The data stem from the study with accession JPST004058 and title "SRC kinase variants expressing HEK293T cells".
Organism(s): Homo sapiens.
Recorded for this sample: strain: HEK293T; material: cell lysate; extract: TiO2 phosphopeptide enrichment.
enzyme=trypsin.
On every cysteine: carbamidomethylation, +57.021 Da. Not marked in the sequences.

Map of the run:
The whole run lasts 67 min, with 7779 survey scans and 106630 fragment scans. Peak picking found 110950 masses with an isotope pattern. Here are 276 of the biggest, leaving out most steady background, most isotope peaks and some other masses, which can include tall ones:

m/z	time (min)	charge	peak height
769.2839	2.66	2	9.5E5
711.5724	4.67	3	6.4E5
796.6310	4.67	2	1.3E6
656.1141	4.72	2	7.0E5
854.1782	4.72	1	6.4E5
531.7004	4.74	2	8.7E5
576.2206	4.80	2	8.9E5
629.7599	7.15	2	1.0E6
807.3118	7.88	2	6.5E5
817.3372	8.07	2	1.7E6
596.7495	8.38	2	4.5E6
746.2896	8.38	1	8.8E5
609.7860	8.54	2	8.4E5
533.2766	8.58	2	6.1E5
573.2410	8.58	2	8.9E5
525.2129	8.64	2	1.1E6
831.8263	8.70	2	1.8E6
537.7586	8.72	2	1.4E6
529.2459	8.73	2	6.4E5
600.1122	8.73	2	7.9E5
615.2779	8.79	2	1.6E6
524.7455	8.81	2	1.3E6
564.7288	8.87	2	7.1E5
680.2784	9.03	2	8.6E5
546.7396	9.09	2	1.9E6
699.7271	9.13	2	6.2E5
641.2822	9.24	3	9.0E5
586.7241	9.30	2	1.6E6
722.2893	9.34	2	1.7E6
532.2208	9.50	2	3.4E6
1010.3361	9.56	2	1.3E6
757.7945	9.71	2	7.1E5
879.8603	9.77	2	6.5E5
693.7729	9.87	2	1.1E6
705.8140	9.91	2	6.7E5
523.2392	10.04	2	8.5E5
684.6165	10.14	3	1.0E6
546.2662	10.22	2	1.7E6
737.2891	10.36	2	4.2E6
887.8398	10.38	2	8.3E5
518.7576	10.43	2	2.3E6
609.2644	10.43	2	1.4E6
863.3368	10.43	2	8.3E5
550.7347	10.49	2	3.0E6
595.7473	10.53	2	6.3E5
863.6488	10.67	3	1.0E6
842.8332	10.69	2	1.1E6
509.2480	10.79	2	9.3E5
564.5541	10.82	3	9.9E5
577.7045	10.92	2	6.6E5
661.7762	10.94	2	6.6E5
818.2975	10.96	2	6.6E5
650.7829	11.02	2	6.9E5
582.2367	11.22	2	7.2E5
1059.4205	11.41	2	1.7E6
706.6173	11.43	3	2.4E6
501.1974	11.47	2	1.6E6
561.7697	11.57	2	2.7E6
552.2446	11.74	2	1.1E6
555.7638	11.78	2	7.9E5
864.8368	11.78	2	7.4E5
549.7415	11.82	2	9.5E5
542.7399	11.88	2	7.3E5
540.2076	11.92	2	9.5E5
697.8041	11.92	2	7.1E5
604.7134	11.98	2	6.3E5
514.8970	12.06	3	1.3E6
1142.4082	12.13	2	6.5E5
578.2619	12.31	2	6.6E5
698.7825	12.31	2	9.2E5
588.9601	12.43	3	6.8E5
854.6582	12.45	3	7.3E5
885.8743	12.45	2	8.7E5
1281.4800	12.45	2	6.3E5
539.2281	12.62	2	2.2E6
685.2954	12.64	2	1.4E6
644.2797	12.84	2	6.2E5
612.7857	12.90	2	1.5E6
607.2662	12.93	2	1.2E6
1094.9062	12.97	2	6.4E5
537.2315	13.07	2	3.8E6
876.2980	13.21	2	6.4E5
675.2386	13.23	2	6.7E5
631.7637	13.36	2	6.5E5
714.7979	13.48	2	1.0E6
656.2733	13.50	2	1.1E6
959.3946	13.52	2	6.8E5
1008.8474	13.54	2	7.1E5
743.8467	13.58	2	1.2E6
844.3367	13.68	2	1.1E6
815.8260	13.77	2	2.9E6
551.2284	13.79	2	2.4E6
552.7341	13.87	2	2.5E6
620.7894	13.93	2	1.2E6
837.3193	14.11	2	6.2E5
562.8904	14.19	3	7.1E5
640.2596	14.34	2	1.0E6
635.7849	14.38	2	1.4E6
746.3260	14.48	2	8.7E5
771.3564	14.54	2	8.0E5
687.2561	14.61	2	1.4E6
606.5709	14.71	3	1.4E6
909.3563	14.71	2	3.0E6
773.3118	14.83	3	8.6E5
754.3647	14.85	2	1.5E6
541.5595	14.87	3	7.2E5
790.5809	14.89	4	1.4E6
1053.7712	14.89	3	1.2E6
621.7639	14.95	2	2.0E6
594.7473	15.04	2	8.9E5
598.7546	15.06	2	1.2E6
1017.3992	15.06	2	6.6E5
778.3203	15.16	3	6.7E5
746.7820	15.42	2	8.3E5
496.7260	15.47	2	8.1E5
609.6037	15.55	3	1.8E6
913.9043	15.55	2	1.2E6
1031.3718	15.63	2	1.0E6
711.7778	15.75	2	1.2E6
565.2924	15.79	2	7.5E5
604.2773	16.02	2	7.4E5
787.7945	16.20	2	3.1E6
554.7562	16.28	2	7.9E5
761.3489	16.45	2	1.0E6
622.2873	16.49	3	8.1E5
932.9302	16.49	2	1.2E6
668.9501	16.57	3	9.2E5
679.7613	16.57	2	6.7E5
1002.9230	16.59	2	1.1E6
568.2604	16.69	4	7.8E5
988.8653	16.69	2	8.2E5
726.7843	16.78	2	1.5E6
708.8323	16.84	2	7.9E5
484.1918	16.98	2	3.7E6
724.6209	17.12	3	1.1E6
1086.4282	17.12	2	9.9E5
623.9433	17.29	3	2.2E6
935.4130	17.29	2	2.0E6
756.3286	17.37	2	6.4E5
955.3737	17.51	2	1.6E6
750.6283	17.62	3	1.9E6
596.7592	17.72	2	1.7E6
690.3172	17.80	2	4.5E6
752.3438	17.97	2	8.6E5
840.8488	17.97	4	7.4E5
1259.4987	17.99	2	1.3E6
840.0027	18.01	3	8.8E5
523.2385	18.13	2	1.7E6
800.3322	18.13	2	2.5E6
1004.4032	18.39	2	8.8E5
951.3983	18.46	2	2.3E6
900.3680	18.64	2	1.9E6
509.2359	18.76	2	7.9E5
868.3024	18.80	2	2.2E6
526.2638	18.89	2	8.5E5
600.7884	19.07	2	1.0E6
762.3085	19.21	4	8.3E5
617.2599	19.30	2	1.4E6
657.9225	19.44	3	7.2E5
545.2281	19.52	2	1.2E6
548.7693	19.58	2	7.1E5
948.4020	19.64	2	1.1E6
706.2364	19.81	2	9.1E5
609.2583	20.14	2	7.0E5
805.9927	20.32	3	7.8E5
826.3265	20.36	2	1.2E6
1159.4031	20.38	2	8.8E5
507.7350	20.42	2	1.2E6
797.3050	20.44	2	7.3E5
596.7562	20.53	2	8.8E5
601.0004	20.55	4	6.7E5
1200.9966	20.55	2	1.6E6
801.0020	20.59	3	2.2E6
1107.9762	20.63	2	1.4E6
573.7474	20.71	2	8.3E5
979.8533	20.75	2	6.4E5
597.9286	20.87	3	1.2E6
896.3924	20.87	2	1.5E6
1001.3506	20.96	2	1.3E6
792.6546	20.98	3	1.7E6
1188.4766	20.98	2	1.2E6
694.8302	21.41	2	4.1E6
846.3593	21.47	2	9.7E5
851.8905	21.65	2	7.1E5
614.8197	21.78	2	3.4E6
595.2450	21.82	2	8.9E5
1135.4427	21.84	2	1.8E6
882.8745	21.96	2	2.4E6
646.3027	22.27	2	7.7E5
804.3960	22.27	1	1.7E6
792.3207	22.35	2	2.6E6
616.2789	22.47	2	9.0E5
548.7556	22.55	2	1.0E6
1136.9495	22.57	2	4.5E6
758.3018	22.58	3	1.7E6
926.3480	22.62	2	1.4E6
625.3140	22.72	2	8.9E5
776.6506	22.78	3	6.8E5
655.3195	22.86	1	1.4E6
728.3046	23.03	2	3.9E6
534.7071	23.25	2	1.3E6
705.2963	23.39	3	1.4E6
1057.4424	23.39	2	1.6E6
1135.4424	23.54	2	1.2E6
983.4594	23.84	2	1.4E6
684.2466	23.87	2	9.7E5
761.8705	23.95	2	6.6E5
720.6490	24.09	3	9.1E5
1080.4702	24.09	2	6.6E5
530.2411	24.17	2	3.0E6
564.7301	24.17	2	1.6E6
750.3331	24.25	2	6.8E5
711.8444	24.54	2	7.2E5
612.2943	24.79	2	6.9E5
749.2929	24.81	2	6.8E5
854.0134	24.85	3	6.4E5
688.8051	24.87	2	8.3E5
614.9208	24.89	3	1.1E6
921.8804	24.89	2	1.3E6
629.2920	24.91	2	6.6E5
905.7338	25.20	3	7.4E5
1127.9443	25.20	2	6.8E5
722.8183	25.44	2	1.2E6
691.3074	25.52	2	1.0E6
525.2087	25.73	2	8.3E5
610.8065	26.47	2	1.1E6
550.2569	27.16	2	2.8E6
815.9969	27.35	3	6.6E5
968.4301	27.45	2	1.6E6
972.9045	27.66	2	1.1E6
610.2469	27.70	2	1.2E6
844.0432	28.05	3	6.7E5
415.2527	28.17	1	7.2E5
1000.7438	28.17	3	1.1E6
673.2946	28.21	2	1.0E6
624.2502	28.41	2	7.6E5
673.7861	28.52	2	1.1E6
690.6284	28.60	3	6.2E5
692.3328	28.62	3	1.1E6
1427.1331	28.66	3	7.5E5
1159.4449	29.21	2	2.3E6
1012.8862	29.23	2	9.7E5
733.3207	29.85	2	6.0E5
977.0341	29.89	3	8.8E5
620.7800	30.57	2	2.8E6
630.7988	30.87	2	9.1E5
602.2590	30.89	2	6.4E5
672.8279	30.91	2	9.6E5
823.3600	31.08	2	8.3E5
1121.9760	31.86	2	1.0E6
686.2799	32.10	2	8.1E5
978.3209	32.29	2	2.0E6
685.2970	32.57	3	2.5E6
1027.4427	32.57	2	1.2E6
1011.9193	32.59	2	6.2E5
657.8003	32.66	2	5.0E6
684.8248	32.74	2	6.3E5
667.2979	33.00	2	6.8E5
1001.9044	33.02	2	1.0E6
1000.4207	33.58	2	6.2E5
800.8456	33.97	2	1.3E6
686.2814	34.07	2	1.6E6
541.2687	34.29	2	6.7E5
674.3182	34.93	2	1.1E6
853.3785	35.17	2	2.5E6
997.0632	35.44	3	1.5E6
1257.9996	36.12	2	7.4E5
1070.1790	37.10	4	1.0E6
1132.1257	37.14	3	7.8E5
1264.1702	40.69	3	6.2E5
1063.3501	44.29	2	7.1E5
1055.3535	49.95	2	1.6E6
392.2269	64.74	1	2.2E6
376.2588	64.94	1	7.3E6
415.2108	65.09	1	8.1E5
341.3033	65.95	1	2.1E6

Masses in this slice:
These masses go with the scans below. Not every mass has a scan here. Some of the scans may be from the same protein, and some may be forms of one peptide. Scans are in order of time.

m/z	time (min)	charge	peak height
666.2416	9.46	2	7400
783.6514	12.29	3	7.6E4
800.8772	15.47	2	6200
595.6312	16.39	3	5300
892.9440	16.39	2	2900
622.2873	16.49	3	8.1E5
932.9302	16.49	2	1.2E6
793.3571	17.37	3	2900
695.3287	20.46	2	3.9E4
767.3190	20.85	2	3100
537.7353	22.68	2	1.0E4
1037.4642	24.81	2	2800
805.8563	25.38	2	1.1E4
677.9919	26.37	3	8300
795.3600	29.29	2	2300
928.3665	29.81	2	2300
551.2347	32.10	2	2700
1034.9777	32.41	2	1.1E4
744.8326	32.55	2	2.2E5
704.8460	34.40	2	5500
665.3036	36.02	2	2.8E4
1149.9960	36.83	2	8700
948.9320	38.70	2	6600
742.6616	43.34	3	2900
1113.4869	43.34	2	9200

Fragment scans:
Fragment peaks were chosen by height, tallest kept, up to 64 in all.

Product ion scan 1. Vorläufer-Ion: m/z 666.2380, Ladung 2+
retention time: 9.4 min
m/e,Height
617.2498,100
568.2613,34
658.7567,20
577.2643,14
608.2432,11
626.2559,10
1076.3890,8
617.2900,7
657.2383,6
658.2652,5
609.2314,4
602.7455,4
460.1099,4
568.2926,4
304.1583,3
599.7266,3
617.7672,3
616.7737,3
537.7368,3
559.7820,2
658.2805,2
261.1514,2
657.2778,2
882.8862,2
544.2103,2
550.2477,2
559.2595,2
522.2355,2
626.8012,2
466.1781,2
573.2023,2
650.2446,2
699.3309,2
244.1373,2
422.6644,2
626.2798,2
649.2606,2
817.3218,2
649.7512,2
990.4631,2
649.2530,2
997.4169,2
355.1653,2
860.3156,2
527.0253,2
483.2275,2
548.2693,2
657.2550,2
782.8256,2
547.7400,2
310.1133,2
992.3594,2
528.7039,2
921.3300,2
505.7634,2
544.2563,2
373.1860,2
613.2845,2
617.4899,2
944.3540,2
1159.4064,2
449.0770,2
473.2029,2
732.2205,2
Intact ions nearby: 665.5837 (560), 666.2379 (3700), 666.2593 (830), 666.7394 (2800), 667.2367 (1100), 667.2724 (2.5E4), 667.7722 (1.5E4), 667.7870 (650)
Ion assignments:
244.1373 b(2)
304.1583 y(2)
460.1099 internal SY(ph)E
617.2498 p-H3PO4 2+
657.2383 p-H2O 2+
921.3300 y(7)
Proposed sequence: RSS(ph)TGSY(ph)EER - 45%; RS(ph)STGSY(ph)EER - 15%; RSS(ph)TGS(ph)YEER - 10%; RSSTGS(ph)Y(ph)EER - 5%
Positional isomers that this scan does not fully resolve.
Source protein: Fasciculation and elongation protein zeta-2 (FEZ2, Q9UHY8), if the peptide is right

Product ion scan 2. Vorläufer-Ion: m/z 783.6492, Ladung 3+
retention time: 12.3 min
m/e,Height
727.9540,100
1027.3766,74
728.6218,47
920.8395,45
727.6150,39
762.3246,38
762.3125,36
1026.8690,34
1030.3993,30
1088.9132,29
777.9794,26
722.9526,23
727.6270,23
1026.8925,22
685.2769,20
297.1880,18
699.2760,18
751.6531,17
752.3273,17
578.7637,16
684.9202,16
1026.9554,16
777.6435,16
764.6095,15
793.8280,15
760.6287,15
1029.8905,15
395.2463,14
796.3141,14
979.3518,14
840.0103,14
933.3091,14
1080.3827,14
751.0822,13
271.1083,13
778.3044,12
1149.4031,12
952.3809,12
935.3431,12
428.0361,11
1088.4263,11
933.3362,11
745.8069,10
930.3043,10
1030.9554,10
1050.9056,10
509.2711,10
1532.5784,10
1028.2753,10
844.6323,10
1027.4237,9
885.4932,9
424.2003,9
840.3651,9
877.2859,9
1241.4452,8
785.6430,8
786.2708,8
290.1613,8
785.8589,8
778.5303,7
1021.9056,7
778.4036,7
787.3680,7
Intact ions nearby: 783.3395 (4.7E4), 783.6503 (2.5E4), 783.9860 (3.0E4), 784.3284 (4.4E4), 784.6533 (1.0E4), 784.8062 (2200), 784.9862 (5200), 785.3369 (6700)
Ion assignments:
297.1880 b(3)
509.2711 b(5)
684.9202 y(21) 3+
727.6150 y(22) 3+
727.9540 y(22) 3+ iso1
762.3125 p-CH4SO 3+
777.6435 p-H2O 3+
777.9794 p-NH3 3+
920.8395 y(19) 2+
933.3091 y(8)
1026.8690 y(21) 2+
1027.3766 y(21) 2+ iso1
1030.3993 b(22) 2+
Proposed sequence: APKPDGPGGGPGGSHM(ox)GGNY(ph)GDDR - 50%; APKPDGPGGGPGGS(ph)HM(ox)GGNYGDDR - 5%
Positional isomers that this scan does not fully resolve.
Source protein: RNA-binding protein FUS (FUS, P35637), if the peptide is right

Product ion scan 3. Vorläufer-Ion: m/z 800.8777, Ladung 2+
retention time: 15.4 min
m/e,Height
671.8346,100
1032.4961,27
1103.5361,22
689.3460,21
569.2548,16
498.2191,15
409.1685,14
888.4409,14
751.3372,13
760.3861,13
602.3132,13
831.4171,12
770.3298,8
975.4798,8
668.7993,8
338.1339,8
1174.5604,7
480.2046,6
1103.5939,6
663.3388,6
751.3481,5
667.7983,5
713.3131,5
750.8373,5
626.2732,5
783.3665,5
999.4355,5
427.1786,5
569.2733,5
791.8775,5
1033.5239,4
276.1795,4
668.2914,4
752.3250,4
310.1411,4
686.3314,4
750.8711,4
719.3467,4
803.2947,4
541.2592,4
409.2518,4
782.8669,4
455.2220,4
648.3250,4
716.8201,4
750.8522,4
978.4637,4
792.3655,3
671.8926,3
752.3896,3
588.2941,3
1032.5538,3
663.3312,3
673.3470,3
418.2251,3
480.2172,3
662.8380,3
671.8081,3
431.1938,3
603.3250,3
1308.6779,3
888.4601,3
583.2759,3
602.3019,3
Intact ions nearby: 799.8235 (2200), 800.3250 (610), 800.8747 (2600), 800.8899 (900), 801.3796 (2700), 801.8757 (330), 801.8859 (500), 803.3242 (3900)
Ion assignments:
338.1339 b(3)-H2O
409.1685 b(4)-H2O
418.2251 y(4)
427.1786 b(4)
455.2220 internal PAAAGS
480.2046 b(5)-H2O
498.2191 b(5)
541.2592 a(6)
569.2548 b(6)
602.3132 y(6)
626.2732 b(7)
662.8380 y(16)-H2O 2+
663.3312 y(16)-NH3 2+
671.8346 y(16) 2+
689.3460 y(7)
713.3131 b(8)
752.3250 b(9)-H2O
760.3861 y(8)
770.3298 b(9)
791.8775 p-H2O 2+
792.3655 p-NH3 2+
831.4171 y(9)
888.4409 y(10)
975.4798 y(11)
999.4355 b(12)
1032.4961 y(12)
1103.5361 y(13)
1174.5604 y(14)
Proposed sequence: EEPAAAGSGAASPSAAEK - 99%
Source protein: Myristoylated alanine-rich C-kinase substrate (MARCKS, P29966)

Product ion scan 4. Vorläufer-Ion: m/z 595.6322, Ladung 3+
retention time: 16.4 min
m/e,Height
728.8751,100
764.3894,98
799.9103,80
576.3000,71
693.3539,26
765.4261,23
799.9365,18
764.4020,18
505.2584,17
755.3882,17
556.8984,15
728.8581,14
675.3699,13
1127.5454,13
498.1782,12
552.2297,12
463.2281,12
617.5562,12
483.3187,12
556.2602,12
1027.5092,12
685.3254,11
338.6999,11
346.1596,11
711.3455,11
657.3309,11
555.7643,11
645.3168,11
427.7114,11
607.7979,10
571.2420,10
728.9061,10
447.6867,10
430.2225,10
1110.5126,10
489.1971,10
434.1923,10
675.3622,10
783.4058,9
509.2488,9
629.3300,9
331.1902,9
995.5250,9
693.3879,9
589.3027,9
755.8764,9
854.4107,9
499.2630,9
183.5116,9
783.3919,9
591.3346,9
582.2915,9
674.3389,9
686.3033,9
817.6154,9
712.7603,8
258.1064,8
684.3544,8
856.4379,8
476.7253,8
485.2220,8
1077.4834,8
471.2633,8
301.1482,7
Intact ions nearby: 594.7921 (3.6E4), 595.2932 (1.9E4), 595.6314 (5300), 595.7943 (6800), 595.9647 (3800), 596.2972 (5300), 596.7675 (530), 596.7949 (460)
Ion assignments:
258.1064 b(3)
505.2584 y(5)
555.7643 b(12) 2+
576.3000 y(6)
657.3309 a(7)
675.3699 y(7)
684.3544 y(14)-H2O 2+
685.3254 b(7)
693.3539 y(14) 2+
728.8751 y(15) 2+
755.3882 y(16)-H2O 2+
755.8764 y(16)-NH3 2+
764.3894 y(16) 2+
799.9103 y(17) 2+
1110.5126 b(12)
Proposed sequence: GEAAAERPGEAAVASSPSK - 90%
Source protein: Myristoylated alanine-rich C-kinase substrate (MARCKS, P29966)

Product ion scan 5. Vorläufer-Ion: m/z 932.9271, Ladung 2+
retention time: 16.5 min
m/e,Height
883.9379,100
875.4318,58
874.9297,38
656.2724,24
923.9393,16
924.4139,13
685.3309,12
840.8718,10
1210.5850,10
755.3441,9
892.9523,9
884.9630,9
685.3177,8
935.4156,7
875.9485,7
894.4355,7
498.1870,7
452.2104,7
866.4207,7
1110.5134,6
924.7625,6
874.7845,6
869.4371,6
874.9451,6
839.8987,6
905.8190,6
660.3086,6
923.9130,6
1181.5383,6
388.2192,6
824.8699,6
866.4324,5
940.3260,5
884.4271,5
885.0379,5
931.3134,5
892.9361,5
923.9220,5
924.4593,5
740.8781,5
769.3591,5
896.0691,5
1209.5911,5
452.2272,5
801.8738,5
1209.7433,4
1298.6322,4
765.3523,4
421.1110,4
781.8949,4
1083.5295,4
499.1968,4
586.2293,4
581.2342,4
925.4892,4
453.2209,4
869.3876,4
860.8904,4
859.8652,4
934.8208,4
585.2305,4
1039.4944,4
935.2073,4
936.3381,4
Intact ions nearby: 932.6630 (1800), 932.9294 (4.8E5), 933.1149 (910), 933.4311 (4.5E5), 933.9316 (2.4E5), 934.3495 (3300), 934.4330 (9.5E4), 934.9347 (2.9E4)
Ion assignments:
498.1870 y(4)
585.2305 y(5)
656.2724 y(6)
660.3086 y(13)-NH3 2+
685.3309 b(7)
755.3441 y(7)
765.3523 b(8)-NH3
839.8987 y(17) 2+
859.8652 b(18) 2+
883.9379 p-H3PO4 2+
923.9220 p-H2O 2+
924.4139 p-NH3 2+
1039.4944 b(11)
1110.5134 b(12)
1209.5911 b(13)
Proposed sequence: GEAAAERPGEAAVASS(ph)PSK - 40%; GEAAAERPGEAAVAS(ph)SPSK - 25%; GEAAAERPGEAAVASSPS(ph)K - 20%
Positional isomers that this scan does not fully resolve.
Source protein: Myristoylated alanine-rich C-kinase substrate (MARCKS, P29966)

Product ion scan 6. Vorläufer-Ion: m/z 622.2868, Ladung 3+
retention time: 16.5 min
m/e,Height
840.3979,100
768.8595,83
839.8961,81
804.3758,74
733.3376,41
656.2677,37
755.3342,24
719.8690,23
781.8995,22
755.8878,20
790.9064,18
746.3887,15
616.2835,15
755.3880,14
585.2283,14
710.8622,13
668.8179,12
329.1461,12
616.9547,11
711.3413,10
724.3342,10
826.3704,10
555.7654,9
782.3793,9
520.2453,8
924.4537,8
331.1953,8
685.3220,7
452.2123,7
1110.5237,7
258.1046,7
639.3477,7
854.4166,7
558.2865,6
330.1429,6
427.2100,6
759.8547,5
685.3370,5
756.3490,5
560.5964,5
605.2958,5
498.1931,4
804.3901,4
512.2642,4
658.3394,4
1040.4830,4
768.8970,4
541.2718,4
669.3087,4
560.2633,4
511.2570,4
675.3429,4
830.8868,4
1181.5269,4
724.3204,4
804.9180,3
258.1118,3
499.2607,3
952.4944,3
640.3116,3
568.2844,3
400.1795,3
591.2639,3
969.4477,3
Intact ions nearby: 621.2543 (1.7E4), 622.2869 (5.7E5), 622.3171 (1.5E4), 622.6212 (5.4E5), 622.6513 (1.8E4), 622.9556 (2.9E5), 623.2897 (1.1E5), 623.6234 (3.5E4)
Compared with scan 4, the neutral mass is about 79.96 Da heavier. Shared peaks include that scan's b(3), b(7), b(12) and b(12) 2+. Moved by the same mass, divided by the ion's charge: scan 4's y(5) to 585.2283, y(6) to 656.2677, y(7) to 755.3342, y(14) 2+ to 733.3376, y(15) 2+ to 768.8595.
Ion assignments:
258.1118 b(3)
329.1461 b(4)
331.1953 y(3)
400.1795 b(5)
498.1931 y(4)
520.2453 b(11) 2+
555.7654 b(12) 2+
558.2865 y(6)-H3PO4
560.2633 y(17) 3+
560.5964 y(17) 3+ iso1
585.2283 y(5)
605.2958 b(13) 2+
616.2835 p-H2O 3+
656.2677 y(6)
668.8179 y(13) 2+
685.3220 b(7)
719.8690 y(15)-H3PO4 2+
724.3342 y(14)-H2O 2+
733.3376 y(14) 2+
755.3342 y(7)
755.3880 y(16)-H3PO4 2+
755.8878 y(16)-H3PO4 2+ iso1
759.8547 y(15)-H2O 2+
768.8595 y(15) 2+
782.3793 b(8)
790.9064 y(17)-H3PO4 2+
804.3758 y(16) 2+
826.3704 y(8)
830.8868 y(17)-H2O 2+
839.8961 y(17) 2+
840.3979 y(17) 2+ iso1
1110.5237 b(12)
Proposed sequence: GEAAAERPGEAAVASS(ph)PSK - 90%
Source protein: Myristoylated alanine-rich C-kinase substrate (MARCKS, P29966)

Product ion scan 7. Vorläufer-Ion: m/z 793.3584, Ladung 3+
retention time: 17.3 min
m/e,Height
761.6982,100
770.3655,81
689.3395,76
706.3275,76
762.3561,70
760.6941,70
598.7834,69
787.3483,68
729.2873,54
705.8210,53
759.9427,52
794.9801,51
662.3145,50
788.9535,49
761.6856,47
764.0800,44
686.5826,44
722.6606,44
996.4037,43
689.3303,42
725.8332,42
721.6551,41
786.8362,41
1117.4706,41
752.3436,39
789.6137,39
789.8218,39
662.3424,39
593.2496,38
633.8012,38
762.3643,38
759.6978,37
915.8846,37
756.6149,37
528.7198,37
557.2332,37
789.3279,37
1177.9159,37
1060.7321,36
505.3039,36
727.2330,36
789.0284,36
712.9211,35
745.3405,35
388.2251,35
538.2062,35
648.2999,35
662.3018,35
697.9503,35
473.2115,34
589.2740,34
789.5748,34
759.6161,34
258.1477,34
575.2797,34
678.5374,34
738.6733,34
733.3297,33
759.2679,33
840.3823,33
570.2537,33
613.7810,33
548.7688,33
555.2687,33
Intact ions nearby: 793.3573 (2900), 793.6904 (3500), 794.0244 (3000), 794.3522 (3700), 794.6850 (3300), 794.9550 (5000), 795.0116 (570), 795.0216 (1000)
Ion assignments: nothing assigned
Proposed sequence: no reliable match

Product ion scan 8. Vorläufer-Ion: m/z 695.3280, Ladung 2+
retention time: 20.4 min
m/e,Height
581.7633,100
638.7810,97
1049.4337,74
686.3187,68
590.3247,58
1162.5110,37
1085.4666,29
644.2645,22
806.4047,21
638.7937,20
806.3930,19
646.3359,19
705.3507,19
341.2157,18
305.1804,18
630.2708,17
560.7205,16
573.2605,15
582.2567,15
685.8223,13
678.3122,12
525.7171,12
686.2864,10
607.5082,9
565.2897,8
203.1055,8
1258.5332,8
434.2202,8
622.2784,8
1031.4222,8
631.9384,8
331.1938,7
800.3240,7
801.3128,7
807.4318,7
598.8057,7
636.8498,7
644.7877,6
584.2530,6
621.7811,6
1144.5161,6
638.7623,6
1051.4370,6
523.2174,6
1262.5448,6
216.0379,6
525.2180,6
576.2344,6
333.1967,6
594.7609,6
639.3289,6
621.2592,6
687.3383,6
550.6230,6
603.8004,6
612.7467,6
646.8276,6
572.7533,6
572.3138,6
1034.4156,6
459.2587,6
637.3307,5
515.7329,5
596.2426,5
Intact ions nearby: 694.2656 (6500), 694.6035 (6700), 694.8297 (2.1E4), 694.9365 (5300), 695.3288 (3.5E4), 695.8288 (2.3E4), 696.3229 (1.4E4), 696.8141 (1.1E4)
Ion assignments:
305.1804 y(3)
341.2157 b(3)
434.2202 y(4)
525.2180 y(8) 2+
572.3138 y(5)-H2O
572.7533 y(9)-H2O 2+
581.7633 y(9) 2+
584.2530 b(4)
590.3247 y(5)
622.2784 b(10) 2+
630.2708 y(10)-NH3 2+
638.7810 y(10) 2+
646.3359 p-H3PO4 2+
686.3187 p-H2O 2+
687.3383 y(6)-H2O
705.3507 y(6)
800.3240 b(6)
806.4047 y(7)
1031.4222 y(8)-H2O
1049.4337 y(8)
1085.4666 b(8)
1144.5161 y(9)-H2O
1162.5110 y(9)
1258.5332 y(10)-H2O
Proposed sequence: INLY(ph)TDRETGK - 99%
Source protein: RNA-binding protein FUS (FUS, P35637)

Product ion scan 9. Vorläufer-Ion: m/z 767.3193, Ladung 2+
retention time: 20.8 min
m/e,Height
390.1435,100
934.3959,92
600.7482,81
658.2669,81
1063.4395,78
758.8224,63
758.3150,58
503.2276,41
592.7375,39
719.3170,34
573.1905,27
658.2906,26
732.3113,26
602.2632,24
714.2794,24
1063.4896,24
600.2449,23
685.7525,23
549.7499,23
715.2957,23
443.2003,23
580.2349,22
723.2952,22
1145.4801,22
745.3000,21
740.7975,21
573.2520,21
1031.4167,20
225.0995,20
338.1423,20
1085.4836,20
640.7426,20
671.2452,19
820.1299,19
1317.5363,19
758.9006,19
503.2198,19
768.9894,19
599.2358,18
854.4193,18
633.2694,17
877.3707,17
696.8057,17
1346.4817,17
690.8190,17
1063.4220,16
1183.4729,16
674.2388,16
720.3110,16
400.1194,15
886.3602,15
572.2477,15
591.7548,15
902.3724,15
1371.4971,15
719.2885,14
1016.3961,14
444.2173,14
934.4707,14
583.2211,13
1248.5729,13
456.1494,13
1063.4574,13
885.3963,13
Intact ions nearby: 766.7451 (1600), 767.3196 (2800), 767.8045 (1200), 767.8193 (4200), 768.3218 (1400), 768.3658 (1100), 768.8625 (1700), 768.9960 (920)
Ion assignments:
390.1435 y(2)
503.2276 y(3)
572.2477 a(5)
591.7548 y(9)-H2O 2+
600.2449 b(5)
600.7482 y(9) 2+
658.2669 y(10) 2+
685.7525 b(11)-NH3 2+
714.2794 b(6)
723.2952 y(11)-NH3 2+
758.3150 p-H2O 2+
758.8224 p-H2O 2+ iso1
902.3724 b(8)
934.3959 y(7)
1031.4167 b(9)
1063.4395 y(8)
1183.4729 y(9)-NH3
Proposed sequence: AFDHENTSELY(ph)K - 99%
Source protein: Abnormal spindle-like microcephaly-associated protein (ASPM, Q8IZT6)

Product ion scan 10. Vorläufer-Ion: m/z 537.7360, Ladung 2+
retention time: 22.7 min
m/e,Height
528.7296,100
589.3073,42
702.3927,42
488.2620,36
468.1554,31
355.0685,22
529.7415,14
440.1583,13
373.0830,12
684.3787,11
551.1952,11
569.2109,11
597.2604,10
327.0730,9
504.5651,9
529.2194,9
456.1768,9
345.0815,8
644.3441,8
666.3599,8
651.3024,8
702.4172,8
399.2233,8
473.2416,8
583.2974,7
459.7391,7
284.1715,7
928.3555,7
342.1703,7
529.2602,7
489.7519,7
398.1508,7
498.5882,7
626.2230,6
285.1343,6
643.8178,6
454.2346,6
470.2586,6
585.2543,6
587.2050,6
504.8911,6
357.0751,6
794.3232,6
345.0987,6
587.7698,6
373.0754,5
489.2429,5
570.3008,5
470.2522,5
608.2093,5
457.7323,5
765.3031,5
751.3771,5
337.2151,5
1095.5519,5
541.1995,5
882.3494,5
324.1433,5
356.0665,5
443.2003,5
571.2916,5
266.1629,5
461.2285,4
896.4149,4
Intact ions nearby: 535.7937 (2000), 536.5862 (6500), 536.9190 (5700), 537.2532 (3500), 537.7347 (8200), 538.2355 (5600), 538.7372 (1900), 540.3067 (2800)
Ion assignments:
266.1629 y(2)-H2O
284.1715 y(2)
285.1343 internal FH
345.0815 a(2)
355.0685 b(2)-H2O
373.0830 b(2)
443.2003 internal TGFH
468.1554 b(3)-H2O
470.2522 y(4)-H2O
488.2620 y(4)
528.7296 p-H2O 2+
529.2194 p-NH3 2+
571.2916 y(5)-H2O
587.2050 b(4)
589.3073 y(5)
626.2230 b(5)-H2O
684.3787 y(6)-H2O
702.3927 y(6)
928.3555 b(7)
Proposed sequence: EY(ph)LTGFHK - 99%
Source protein: Nucleolar protein 12 (NOL12, Q9UGY1)

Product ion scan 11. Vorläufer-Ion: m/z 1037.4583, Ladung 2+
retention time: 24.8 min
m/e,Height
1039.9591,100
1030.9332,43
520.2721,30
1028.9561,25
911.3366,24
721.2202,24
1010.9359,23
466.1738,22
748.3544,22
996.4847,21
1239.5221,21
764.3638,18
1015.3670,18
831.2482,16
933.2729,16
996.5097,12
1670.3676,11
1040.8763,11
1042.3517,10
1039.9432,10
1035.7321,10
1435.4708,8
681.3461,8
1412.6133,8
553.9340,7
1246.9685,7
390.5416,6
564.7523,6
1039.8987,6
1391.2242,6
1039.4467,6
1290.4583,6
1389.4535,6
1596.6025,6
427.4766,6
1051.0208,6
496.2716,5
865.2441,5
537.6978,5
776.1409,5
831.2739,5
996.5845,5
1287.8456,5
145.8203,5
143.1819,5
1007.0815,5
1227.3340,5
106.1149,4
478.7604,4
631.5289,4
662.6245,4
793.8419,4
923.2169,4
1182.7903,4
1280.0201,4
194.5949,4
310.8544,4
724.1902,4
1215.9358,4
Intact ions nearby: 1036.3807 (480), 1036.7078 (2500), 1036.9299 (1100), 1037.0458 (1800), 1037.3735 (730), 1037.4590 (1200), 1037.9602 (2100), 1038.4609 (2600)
Ion assignments:
520.2721 y(5)
748.3544 y(7)
764.3638 b(7)-H2O
996.5097 b(9)
1028.9561 p-NH3 2+
1239.5221 b(10)
Proposed sequence: SLDVEHTTLY(ph)SNNSTANK - 35%; S(ph)LDVEHTTLYSNNSTANK - 10%; SLDVEHTTLYS(ph)NNSTANK - 5%
Positional isomers that this scan does not fully resolve.
Source protein: KAT8 regulatory NSL complex subunit 1 (KANSL1, Q7Z3B3), if the peptide is right

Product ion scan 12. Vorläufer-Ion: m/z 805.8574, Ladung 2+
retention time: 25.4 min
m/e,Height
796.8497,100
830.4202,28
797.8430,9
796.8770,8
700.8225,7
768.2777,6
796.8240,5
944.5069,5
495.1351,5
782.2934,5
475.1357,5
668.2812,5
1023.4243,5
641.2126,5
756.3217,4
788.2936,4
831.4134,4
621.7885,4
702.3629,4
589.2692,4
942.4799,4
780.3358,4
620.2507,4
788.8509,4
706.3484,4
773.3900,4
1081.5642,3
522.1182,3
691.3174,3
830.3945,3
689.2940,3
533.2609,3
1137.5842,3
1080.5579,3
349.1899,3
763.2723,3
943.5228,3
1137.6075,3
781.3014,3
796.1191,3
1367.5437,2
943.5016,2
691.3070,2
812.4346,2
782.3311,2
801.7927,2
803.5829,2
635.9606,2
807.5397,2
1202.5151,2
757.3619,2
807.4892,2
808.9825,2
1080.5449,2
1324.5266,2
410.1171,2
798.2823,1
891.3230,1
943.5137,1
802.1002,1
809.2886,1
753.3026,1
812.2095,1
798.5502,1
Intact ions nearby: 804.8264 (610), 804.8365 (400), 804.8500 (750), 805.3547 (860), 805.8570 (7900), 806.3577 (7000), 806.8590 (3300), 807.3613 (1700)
Ion assignments:
589.2692 y(6)
620.2507 b(11) 2+
702.3629 y(7)
763.2723 b(6)-H2O
773.3900 y(8)
781.3014 b(6)
796.8497 p-H2O 2+
830.4202 y(9)
891.3230 b(8)-H2O
943.5016 y(10)
1080.5579 y(11)
1081.5642 y(11) iso1
1137.5842 y(12)
1367.5437 b(13)
Proposed sequence: ETY(ph)GHLGALGCAGPK - 80%; ET(ph)YGHLGALGCAGPK - 15%
Positional isomers that this scan does not fully resolve.
Source protein: Zinc finger protein 689 (ZNF689, Q96CS4)

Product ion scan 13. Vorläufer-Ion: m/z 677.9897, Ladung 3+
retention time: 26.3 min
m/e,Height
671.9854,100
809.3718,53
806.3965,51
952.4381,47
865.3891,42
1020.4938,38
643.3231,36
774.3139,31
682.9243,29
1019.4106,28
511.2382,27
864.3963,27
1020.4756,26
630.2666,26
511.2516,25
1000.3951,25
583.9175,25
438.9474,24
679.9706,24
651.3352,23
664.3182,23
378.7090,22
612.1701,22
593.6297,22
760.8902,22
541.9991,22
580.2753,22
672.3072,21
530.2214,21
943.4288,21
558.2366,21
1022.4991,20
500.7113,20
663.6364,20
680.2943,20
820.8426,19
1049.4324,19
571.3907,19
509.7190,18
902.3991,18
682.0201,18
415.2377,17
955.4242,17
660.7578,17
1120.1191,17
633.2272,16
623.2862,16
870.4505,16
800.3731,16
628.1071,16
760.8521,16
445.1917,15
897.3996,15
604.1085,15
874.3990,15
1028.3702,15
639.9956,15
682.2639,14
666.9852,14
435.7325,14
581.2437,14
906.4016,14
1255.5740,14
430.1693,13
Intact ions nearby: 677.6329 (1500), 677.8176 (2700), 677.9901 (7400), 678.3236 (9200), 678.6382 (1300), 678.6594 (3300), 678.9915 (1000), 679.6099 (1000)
Relative to scan 8, the neutral mass is about 642.31 Da heavier. Shared peaks include scan 8's y(7) and y(8). Moved by the same mass, divided by the ion's charge: that scan's b(10) 2+ to 943.4288 (b(16) 2+ here).
Ion assignments:
378.7090 b(7) 2+
415.2377 b(4)
435.7325 b(8) 2+
630.2666 y(10)-NH3 2+
643.3231 b(6)
664.3182 b(11) 2+
671.9854 p-H2O 3+
672.3072 p-NH3 3+
760.8521 y(12) 2+
800.3731 y(13)-H2O 2+
806.3965 y(7)
809.3718 y(13) 2+
864.3963 b(14) 2+
870.4505 b(8)
906.4016 b(15)-NH3 2+
943.4288 b(16) 2+
952.4381 y(16) 2+
1049.4324 y(8)
Proposed sequence: KTGQPMINLY(ph)TDRETGK - 99%
Source protein: RNA-binding protein FUS (FUS, P35637)

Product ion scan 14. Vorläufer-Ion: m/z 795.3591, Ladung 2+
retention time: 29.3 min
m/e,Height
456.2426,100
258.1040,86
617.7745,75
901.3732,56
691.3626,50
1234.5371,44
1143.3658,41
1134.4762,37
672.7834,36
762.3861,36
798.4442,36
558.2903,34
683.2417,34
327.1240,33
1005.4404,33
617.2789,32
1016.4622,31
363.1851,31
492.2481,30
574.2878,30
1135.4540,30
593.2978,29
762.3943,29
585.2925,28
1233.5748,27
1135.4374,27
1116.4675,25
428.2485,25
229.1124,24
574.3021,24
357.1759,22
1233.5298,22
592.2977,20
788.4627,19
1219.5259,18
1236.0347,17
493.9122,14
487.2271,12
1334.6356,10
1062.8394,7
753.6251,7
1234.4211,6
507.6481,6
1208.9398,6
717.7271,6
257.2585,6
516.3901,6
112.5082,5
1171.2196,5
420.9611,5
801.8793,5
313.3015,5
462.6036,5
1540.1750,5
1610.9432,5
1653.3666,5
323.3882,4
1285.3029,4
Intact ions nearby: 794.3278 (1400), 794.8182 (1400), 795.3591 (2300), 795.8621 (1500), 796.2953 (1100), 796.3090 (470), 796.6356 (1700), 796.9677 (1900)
Ion assignments:
258.1040 b(3)
357.1759 b(4)
363.1851 y(3)
428.2485 a(5)
456.2426 b(5)
574.2878 y(5)-H2O
585.2925 b(6)
592.2977 y(5)
617.2789 y(10) 2+
691.3626 y(6)
762.3943 y(7)
1005.4404 y(8)
1116.4675 y(9)-H2O
1134.4762 y(9)
1233.5298 y(10)
Proposed sequence: GAEVVEY(ph)AVTQESK - 99%
Source protein: Coilin (COIL, P38432)

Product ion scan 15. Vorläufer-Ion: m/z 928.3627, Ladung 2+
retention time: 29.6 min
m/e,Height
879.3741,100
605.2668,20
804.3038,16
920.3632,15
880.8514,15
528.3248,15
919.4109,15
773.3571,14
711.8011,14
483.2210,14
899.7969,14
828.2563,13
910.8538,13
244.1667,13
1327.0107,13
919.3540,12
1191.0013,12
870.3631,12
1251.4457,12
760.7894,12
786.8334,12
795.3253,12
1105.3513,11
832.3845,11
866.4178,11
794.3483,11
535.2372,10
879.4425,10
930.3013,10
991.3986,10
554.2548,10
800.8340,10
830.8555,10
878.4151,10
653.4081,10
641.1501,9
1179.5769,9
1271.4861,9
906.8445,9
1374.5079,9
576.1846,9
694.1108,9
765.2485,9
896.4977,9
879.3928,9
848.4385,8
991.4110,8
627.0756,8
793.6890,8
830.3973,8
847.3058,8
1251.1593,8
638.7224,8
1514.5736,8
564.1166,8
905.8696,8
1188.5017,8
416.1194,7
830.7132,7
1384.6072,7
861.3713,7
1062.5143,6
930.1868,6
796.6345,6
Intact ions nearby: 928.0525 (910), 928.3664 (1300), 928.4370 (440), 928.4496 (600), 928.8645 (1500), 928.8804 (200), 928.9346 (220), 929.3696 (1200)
Ion assignments:
244.1667 y(2)
483.2210 b(4)
605.2668 y(5)
711.8011 y(12)-H3PO4 2+
760.7894 y(12) 2+
765.2485 b(6)
804.3038 y(13) 2+
879.3741 p-H3PO4 2+
919.3540 p-H2O 2+
1105.3513 b(9)-H2O
1188.5017 y(10)-H2O
1251.4457 b(10)
1514.5736 b(13)-H3PO4
Proposed sequence: TFSFS(ph)DDENKPPS(ph)PK - 85%
Source protein: Scm-like with four MBT domains protein 1 (SFMBT1, Q9UHJ3)

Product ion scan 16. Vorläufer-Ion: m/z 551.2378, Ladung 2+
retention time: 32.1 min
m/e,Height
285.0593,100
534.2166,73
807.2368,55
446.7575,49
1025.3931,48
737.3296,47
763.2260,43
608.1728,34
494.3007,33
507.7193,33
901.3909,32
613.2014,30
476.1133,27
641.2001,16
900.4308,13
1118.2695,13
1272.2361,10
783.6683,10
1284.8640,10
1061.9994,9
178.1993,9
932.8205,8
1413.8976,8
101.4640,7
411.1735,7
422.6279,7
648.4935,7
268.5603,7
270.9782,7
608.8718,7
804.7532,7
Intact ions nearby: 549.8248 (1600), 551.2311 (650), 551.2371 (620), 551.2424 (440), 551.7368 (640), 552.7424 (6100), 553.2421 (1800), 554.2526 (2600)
Ion assignments:
494.3007 y(4)
507.7193 y(7) 2+
608.1728 b(4)
737.3296 y(5)
Proposed sequence: SNYY(ph)SFIK - 90%
Source protein: Abnormal spindle-like microcephaly-associated protein (ASPM, Q8IZT6)

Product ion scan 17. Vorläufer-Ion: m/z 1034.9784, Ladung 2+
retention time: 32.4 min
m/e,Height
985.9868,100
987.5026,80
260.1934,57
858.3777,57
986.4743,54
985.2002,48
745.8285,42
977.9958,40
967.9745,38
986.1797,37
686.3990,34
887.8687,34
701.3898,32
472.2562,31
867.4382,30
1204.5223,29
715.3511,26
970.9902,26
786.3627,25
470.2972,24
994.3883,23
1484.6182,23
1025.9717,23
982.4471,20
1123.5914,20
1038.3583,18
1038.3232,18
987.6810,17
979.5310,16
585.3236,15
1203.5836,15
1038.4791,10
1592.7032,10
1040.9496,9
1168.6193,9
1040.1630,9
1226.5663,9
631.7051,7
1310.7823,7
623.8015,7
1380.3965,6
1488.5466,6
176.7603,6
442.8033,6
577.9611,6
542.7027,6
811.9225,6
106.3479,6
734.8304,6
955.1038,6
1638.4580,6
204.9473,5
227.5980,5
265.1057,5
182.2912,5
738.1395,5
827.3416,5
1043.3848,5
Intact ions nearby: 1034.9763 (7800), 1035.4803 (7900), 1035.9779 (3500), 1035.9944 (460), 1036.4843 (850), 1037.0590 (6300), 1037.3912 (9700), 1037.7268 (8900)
Ion assignments:
260.1934 y(2)
470.2972 b(5)
585.3236 b(6)
979.5310 b(10)
985.9868 p-H3PO4 2+
1025.9717 p-H2O 2+
1484.6182 y(14)
Proposed sequence: GSVILDSGHLS(ph)TASSSDDLK - 25%; GSVILDSGHLSTASSS(ph)DDLK - 10%; GSVILDSGHLSTAS(ph)SSDDLK - 10%; GSVILDSGHLST(ph)ASSSDDLK - 10%
Positional isomers that this scan does not fully resolve.
Source protein: Unconventional myosin-XVIIIa (MYO18A, Q92614), if the peptide is right

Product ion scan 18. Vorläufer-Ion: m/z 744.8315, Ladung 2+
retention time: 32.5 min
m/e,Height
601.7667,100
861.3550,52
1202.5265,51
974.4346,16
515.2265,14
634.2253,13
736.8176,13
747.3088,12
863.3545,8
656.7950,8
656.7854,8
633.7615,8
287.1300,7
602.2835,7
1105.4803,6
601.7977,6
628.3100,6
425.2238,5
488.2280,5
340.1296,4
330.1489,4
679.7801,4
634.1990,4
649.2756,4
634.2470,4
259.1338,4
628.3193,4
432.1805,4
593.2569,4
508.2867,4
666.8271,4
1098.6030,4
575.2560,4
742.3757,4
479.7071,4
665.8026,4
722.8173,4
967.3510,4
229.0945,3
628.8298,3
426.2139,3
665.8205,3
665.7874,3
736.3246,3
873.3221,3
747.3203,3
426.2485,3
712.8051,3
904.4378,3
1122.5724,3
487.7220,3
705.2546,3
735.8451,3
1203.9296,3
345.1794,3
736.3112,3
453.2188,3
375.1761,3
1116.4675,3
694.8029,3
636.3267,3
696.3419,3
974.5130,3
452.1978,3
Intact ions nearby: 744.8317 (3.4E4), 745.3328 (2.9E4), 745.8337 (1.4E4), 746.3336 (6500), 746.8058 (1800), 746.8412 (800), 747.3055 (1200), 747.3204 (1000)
Ion assignments:
287.1300 b(3)
487.7220 y(7) 2+
515.2265 b(5)
593.2569 y(9)-NH3 2+
601.7667 y(9) 2+
628.3100 b(6)
634.2253 y(4)
656.7950 y(10)-H2O 2+
665.8026 y(10) 2+
736.3246 p-NH3 2+
747.3088 y(5)
861.3550 y(6)
974.4346 y(7)
1105.4803 y(8)
1202.5265 y(9)
Proposed sequence: TGQPMINLY(ph)TDR - 99%
Source protein: RNA-binding protein FUS (FUS, P35637)

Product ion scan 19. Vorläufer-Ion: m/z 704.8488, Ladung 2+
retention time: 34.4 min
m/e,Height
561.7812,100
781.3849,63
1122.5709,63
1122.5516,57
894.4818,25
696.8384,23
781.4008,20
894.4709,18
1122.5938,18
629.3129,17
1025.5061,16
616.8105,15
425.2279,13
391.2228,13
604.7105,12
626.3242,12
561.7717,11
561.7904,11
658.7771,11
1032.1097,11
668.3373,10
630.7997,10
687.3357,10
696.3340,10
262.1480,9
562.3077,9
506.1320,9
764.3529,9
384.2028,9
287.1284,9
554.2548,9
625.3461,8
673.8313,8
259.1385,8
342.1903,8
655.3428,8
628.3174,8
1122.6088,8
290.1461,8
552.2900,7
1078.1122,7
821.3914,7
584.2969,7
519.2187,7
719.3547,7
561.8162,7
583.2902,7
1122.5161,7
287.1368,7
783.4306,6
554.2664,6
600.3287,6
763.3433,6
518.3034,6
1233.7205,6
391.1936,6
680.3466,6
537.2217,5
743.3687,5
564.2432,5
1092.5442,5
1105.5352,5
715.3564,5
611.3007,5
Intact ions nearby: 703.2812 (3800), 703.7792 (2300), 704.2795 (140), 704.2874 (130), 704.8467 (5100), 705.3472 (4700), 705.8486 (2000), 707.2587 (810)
Against scan 18, this peptide measures about 79.97 Da lighter. The peaks in common include scan 18's b(3) and b(6). Shifted by that mass: that scan's y(4) to 554.2548, y(6) to 781.3849, y(7) to 894.4709, y(8) to 1025.5061, y(9) to 1122.5516.
Ion assignments:
259.1385 a(3)
287.1368 b(3)
290.1461 y(2)
391.1936 y(3)
537.2217 y(4)-NH3
554.2548 y(4)
561.7812 y(9) 2+
616.8105 y(10)-H2O 2+
628.3174 b(6)
696.3340 p-NH3 2+
764.3529 y(6)-NH3
781.3849 y(6)
894.4709 y(7)
1025.5061 y(8)
1105.5352 y(9)-NH3
1122.5516 y(9)
Proposed sequence: TGQPMINLYTDR - 99%
Source protein: RNA-binding protein FUS (FUS, P35637)

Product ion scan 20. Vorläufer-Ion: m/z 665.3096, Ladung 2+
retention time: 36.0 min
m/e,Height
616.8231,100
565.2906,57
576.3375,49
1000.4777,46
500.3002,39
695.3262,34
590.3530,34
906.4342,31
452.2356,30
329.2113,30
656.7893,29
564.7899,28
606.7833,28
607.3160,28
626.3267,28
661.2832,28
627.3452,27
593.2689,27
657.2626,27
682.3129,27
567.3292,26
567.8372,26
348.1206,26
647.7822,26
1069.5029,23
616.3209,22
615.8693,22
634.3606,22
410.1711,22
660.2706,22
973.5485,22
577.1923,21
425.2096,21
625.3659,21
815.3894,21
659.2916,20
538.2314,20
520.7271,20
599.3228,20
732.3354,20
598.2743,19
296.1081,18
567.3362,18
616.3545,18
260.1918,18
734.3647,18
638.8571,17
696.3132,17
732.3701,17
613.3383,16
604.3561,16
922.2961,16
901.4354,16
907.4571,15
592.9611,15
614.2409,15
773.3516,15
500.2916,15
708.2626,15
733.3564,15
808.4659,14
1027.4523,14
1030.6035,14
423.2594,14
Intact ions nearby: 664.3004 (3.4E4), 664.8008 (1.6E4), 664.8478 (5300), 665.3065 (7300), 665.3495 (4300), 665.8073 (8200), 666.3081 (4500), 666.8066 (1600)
Ion assignments:
500.3002 b(4)-H3PO4
538.2314 y(4)
598.2743 b(4)
616.3209 p-H3PO4 2+
634.3606 y(6)-H3PO4
656.7893 p-NH3 2+
695.3262 b(5)
732.3354 y(6)
815.3894 y(7)-H3PO4
Proposed sequence: FRLT(ph)PPS(ph)PVR - 50%
Source protein: Protein phosphatase 1 regulatory subunit 35 (PPP1R35, Q8TAP8), if the peptide is right

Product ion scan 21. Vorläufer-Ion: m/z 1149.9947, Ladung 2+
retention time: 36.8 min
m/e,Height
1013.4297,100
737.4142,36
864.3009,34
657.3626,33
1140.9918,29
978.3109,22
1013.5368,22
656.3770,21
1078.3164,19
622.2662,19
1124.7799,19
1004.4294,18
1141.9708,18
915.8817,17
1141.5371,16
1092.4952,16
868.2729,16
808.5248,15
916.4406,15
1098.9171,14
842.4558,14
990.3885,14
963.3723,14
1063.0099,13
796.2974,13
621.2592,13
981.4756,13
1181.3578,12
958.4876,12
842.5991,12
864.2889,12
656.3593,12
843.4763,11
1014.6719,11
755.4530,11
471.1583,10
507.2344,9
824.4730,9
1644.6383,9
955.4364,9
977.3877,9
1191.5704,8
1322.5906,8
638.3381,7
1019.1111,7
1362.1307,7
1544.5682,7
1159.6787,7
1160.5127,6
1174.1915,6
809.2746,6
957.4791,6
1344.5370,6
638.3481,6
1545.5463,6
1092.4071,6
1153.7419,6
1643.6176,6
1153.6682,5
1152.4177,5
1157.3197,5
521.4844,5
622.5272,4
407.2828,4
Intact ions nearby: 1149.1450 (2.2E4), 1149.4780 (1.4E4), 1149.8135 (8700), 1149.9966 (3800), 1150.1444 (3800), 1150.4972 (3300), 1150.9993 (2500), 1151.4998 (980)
Ion assignments:
621.2592 y(5)
638.3481 b(7)-H2O
656.3593 b(7)
737.4142 b(8)-H2O
842.4558 b(9)
864.3009 y(6)
957.4791 b(10)
977.3877 y(7)
1004.4294 y(17)-H2O 2+
1013.4297 y(17) 2+
1092.4071 y(8)
1140.9918 p-H2O 2+
1322.5906 b(13)
1544.5682 y(12)
1643.6176 y(13)
Proposed sequence: SSVPVSVVSDSYDIY(ph)NACEK - 90%
Source protein: Nicotinamide phosphoribosyltransferase (NAMPT, P43490)

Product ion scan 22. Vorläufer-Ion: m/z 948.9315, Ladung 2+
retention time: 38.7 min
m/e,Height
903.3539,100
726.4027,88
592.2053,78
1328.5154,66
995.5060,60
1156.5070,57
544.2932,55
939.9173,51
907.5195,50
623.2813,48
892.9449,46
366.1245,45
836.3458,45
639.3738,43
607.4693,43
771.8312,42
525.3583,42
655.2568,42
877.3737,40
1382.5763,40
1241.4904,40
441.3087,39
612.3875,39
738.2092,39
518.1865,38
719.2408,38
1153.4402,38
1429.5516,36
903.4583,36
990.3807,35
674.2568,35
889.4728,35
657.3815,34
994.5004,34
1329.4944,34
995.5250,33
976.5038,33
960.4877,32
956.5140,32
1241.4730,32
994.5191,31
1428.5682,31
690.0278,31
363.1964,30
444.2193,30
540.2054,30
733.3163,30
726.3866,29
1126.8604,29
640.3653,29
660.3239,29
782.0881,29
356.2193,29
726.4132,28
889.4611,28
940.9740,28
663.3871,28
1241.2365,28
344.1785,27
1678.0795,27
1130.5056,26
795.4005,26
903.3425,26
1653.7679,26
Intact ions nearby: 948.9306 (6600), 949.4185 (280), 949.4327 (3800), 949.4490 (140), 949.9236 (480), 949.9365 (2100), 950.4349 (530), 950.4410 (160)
Ion assignments:
356.2193 b(3)
592.2053 y(4)
639.3738 b(6)-H2O
655.2568 y(11)-H2O 2+
657.3815 b(6)
726.4027 b(7)-H2O
889.4611 b(8)-H2O
903.3539 y(7)
939.9173 p-H2O 2+
976.5038 b(9)-H2O
990.3807 y(8)
994.5004 b(9)
1153.4402 y(9)
1428.5682 y(12)
Proposed sequence: LLELTSSYSPDVSDY(ph)K - 90%
Source protein: Coilin (COIL, P38432)

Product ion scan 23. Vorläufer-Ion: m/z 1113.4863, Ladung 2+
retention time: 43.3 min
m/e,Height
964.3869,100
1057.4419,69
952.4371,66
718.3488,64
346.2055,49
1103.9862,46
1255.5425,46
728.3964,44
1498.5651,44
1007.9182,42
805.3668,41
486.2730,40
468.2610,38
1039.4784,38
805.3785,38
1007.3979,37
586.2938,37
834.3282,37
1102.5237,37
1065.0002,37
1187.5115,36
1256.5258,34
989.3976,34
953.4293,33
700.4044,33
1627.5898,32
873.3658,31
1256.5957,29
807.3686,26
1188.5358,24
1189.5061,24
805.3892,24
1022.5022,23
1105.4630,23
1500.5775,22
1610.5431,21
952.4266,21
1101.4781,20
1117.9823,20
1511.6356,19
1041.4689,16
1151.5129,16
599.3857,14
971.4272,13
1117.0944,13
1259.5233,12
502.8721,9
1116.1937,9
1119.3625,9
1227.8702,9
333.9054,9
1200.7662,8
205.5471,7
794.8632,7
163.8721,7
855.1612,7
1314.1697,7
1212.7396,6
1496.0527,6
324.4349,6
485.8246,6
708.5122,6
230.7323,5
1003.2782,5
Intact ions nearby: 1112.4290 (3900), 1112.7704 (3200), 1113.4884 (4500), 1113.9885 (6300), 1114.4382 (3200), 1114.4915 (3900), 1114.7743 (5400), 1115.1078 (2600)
Ion assignments:
346.2055 y(3)
468.2610 b(4)-H2O
486.2730 b(4)
586.2938 y(5)-H2O
700.4044 a(6)
718.3488 y(6)
728.3964 b(6)
805.3668 y(7)
952.4371 y(8)
953.4293 b(7)-H2O
971.4272 b(7)
1007.3979 y(16) 2+
1039.4784 y(9)
1187.5115 b(9)
1255.5425 y(11)
1256.5258 b(10)-H2O
1498.5651 y(12)
1627.5898 y(13)
Proposed sequence: IVSWLEY(ph)ESSFSNEEAQK - 99%
Source protein: Peptidyl-prolyl cis-trans isomerase FKBP4 (FKBP4, Q02790)

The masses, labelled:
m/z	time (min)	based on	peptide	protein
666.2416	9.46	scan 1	RSS(ph)TGSY(ph)EER (only a guess)	FEZ2, if the peptide is right
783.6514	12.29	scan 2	APKPDGPGGGPGGSHM(ox)GGNY(ph)GDDR (uncertain)	FUS, if the peptide is right
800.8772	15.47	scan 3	EEPAAAGSGAASPSAAEK	MARCKS
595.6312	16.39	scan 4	GEAAAERPGEAAVASSPSK	MARCKS
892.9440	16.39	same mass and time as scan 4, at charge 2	GEAAAERPGEAAVASSPSK	MARCKS
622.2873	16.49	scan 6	GEAAAERPGEAAVASS(ph)PSK	MARCKS
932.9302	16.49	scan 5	GEAAAERPGEAAVASS(ph)PSK (site uncertain)	MARCKS
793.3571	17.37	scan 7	unknown	-
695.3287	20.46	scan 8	INLY(ph)TDRETGK	FUS
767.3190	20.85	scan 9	AFDHENTSELY(ph)K	ASPM
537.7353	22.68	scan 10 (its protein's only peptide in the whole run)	EY(ph)LTGFHK	NOL12 (rests on one peptide)
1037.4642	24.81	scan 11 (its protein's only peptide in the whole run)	SLDVEHTTLY(ph)SNNSTANK (only a guess)	KANSL1, if the peptide is right (rests on one peptide)
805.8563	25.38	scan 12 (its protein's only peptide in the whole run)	ETY(ph)GHLGALGCAGPK (site uncertain)	ZNF689 (rests on one peptide)
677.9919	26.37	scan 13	KTGQPMINLY(ph)TDRETGK	FUS
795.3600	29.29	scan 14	GAEVVEY(ph)AVTQESK	COIL
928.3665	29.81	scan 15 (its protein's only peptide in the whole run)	TFSFS(ph)DDENKPPS(ph)PK	SFMBT1 (rests on one peptide)
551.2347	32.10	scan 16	SNYY(ph)SFIK	ASPM
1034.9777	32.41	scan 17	GSVILDSGHLS(ph)TASSSDDLK (only a guess)	MYO18A, if the peptide is right
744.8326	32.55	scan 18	TGQPMINLY(ph)TDR	FUS
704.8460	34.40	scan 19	TGQPMINLYTDR	FUS
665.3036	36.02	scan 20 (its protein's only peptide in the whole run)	FRLT(ph)PPS(ph)PVR (uncertain)	PPP1R35, if the peptide is right (rests on one peptide)
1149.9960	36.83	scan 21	SSVPVSVVSDSYDIY(ph)NACEK	NAMPT
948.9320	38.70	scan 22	LLELTSSYSPDVSDY(ph)K	COIL
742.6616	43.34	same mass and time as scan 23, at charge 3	IVSWLEY(ph)ESSFSNEEAQK	FKBP4
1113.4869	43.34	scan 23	IVSWLEY(ph)ESSFSNEEAQK	FKBP4

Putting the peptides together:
- Scans 3, 4, 5 and 6: 2 peptides of Myristoylated alanine-rich C-kinase substrate (MARCKS, P29966). These scans cover residues 12-30 and 70-87 of its 332 residues.
- Scans 8, 13, 18 and 19: 3 peptides of RNA-binding protein FUS (FUS, P35637). These scans cover residues 316-332 of its 526 residues. Scan 2 may belong here too.
- Scans 9 and 16: 2 peptides of Abnormal spindle-like microcephaly-associated protein (ASPM, Q8IZT6). These scans cover residues 459-466 and 1196-1207 of its 3477 residues.
- Scans 14 and 22: 2 peptides of Coilin (COIL, P38432). These scans cover residues 481-496 and 536-549 of its 576 residues.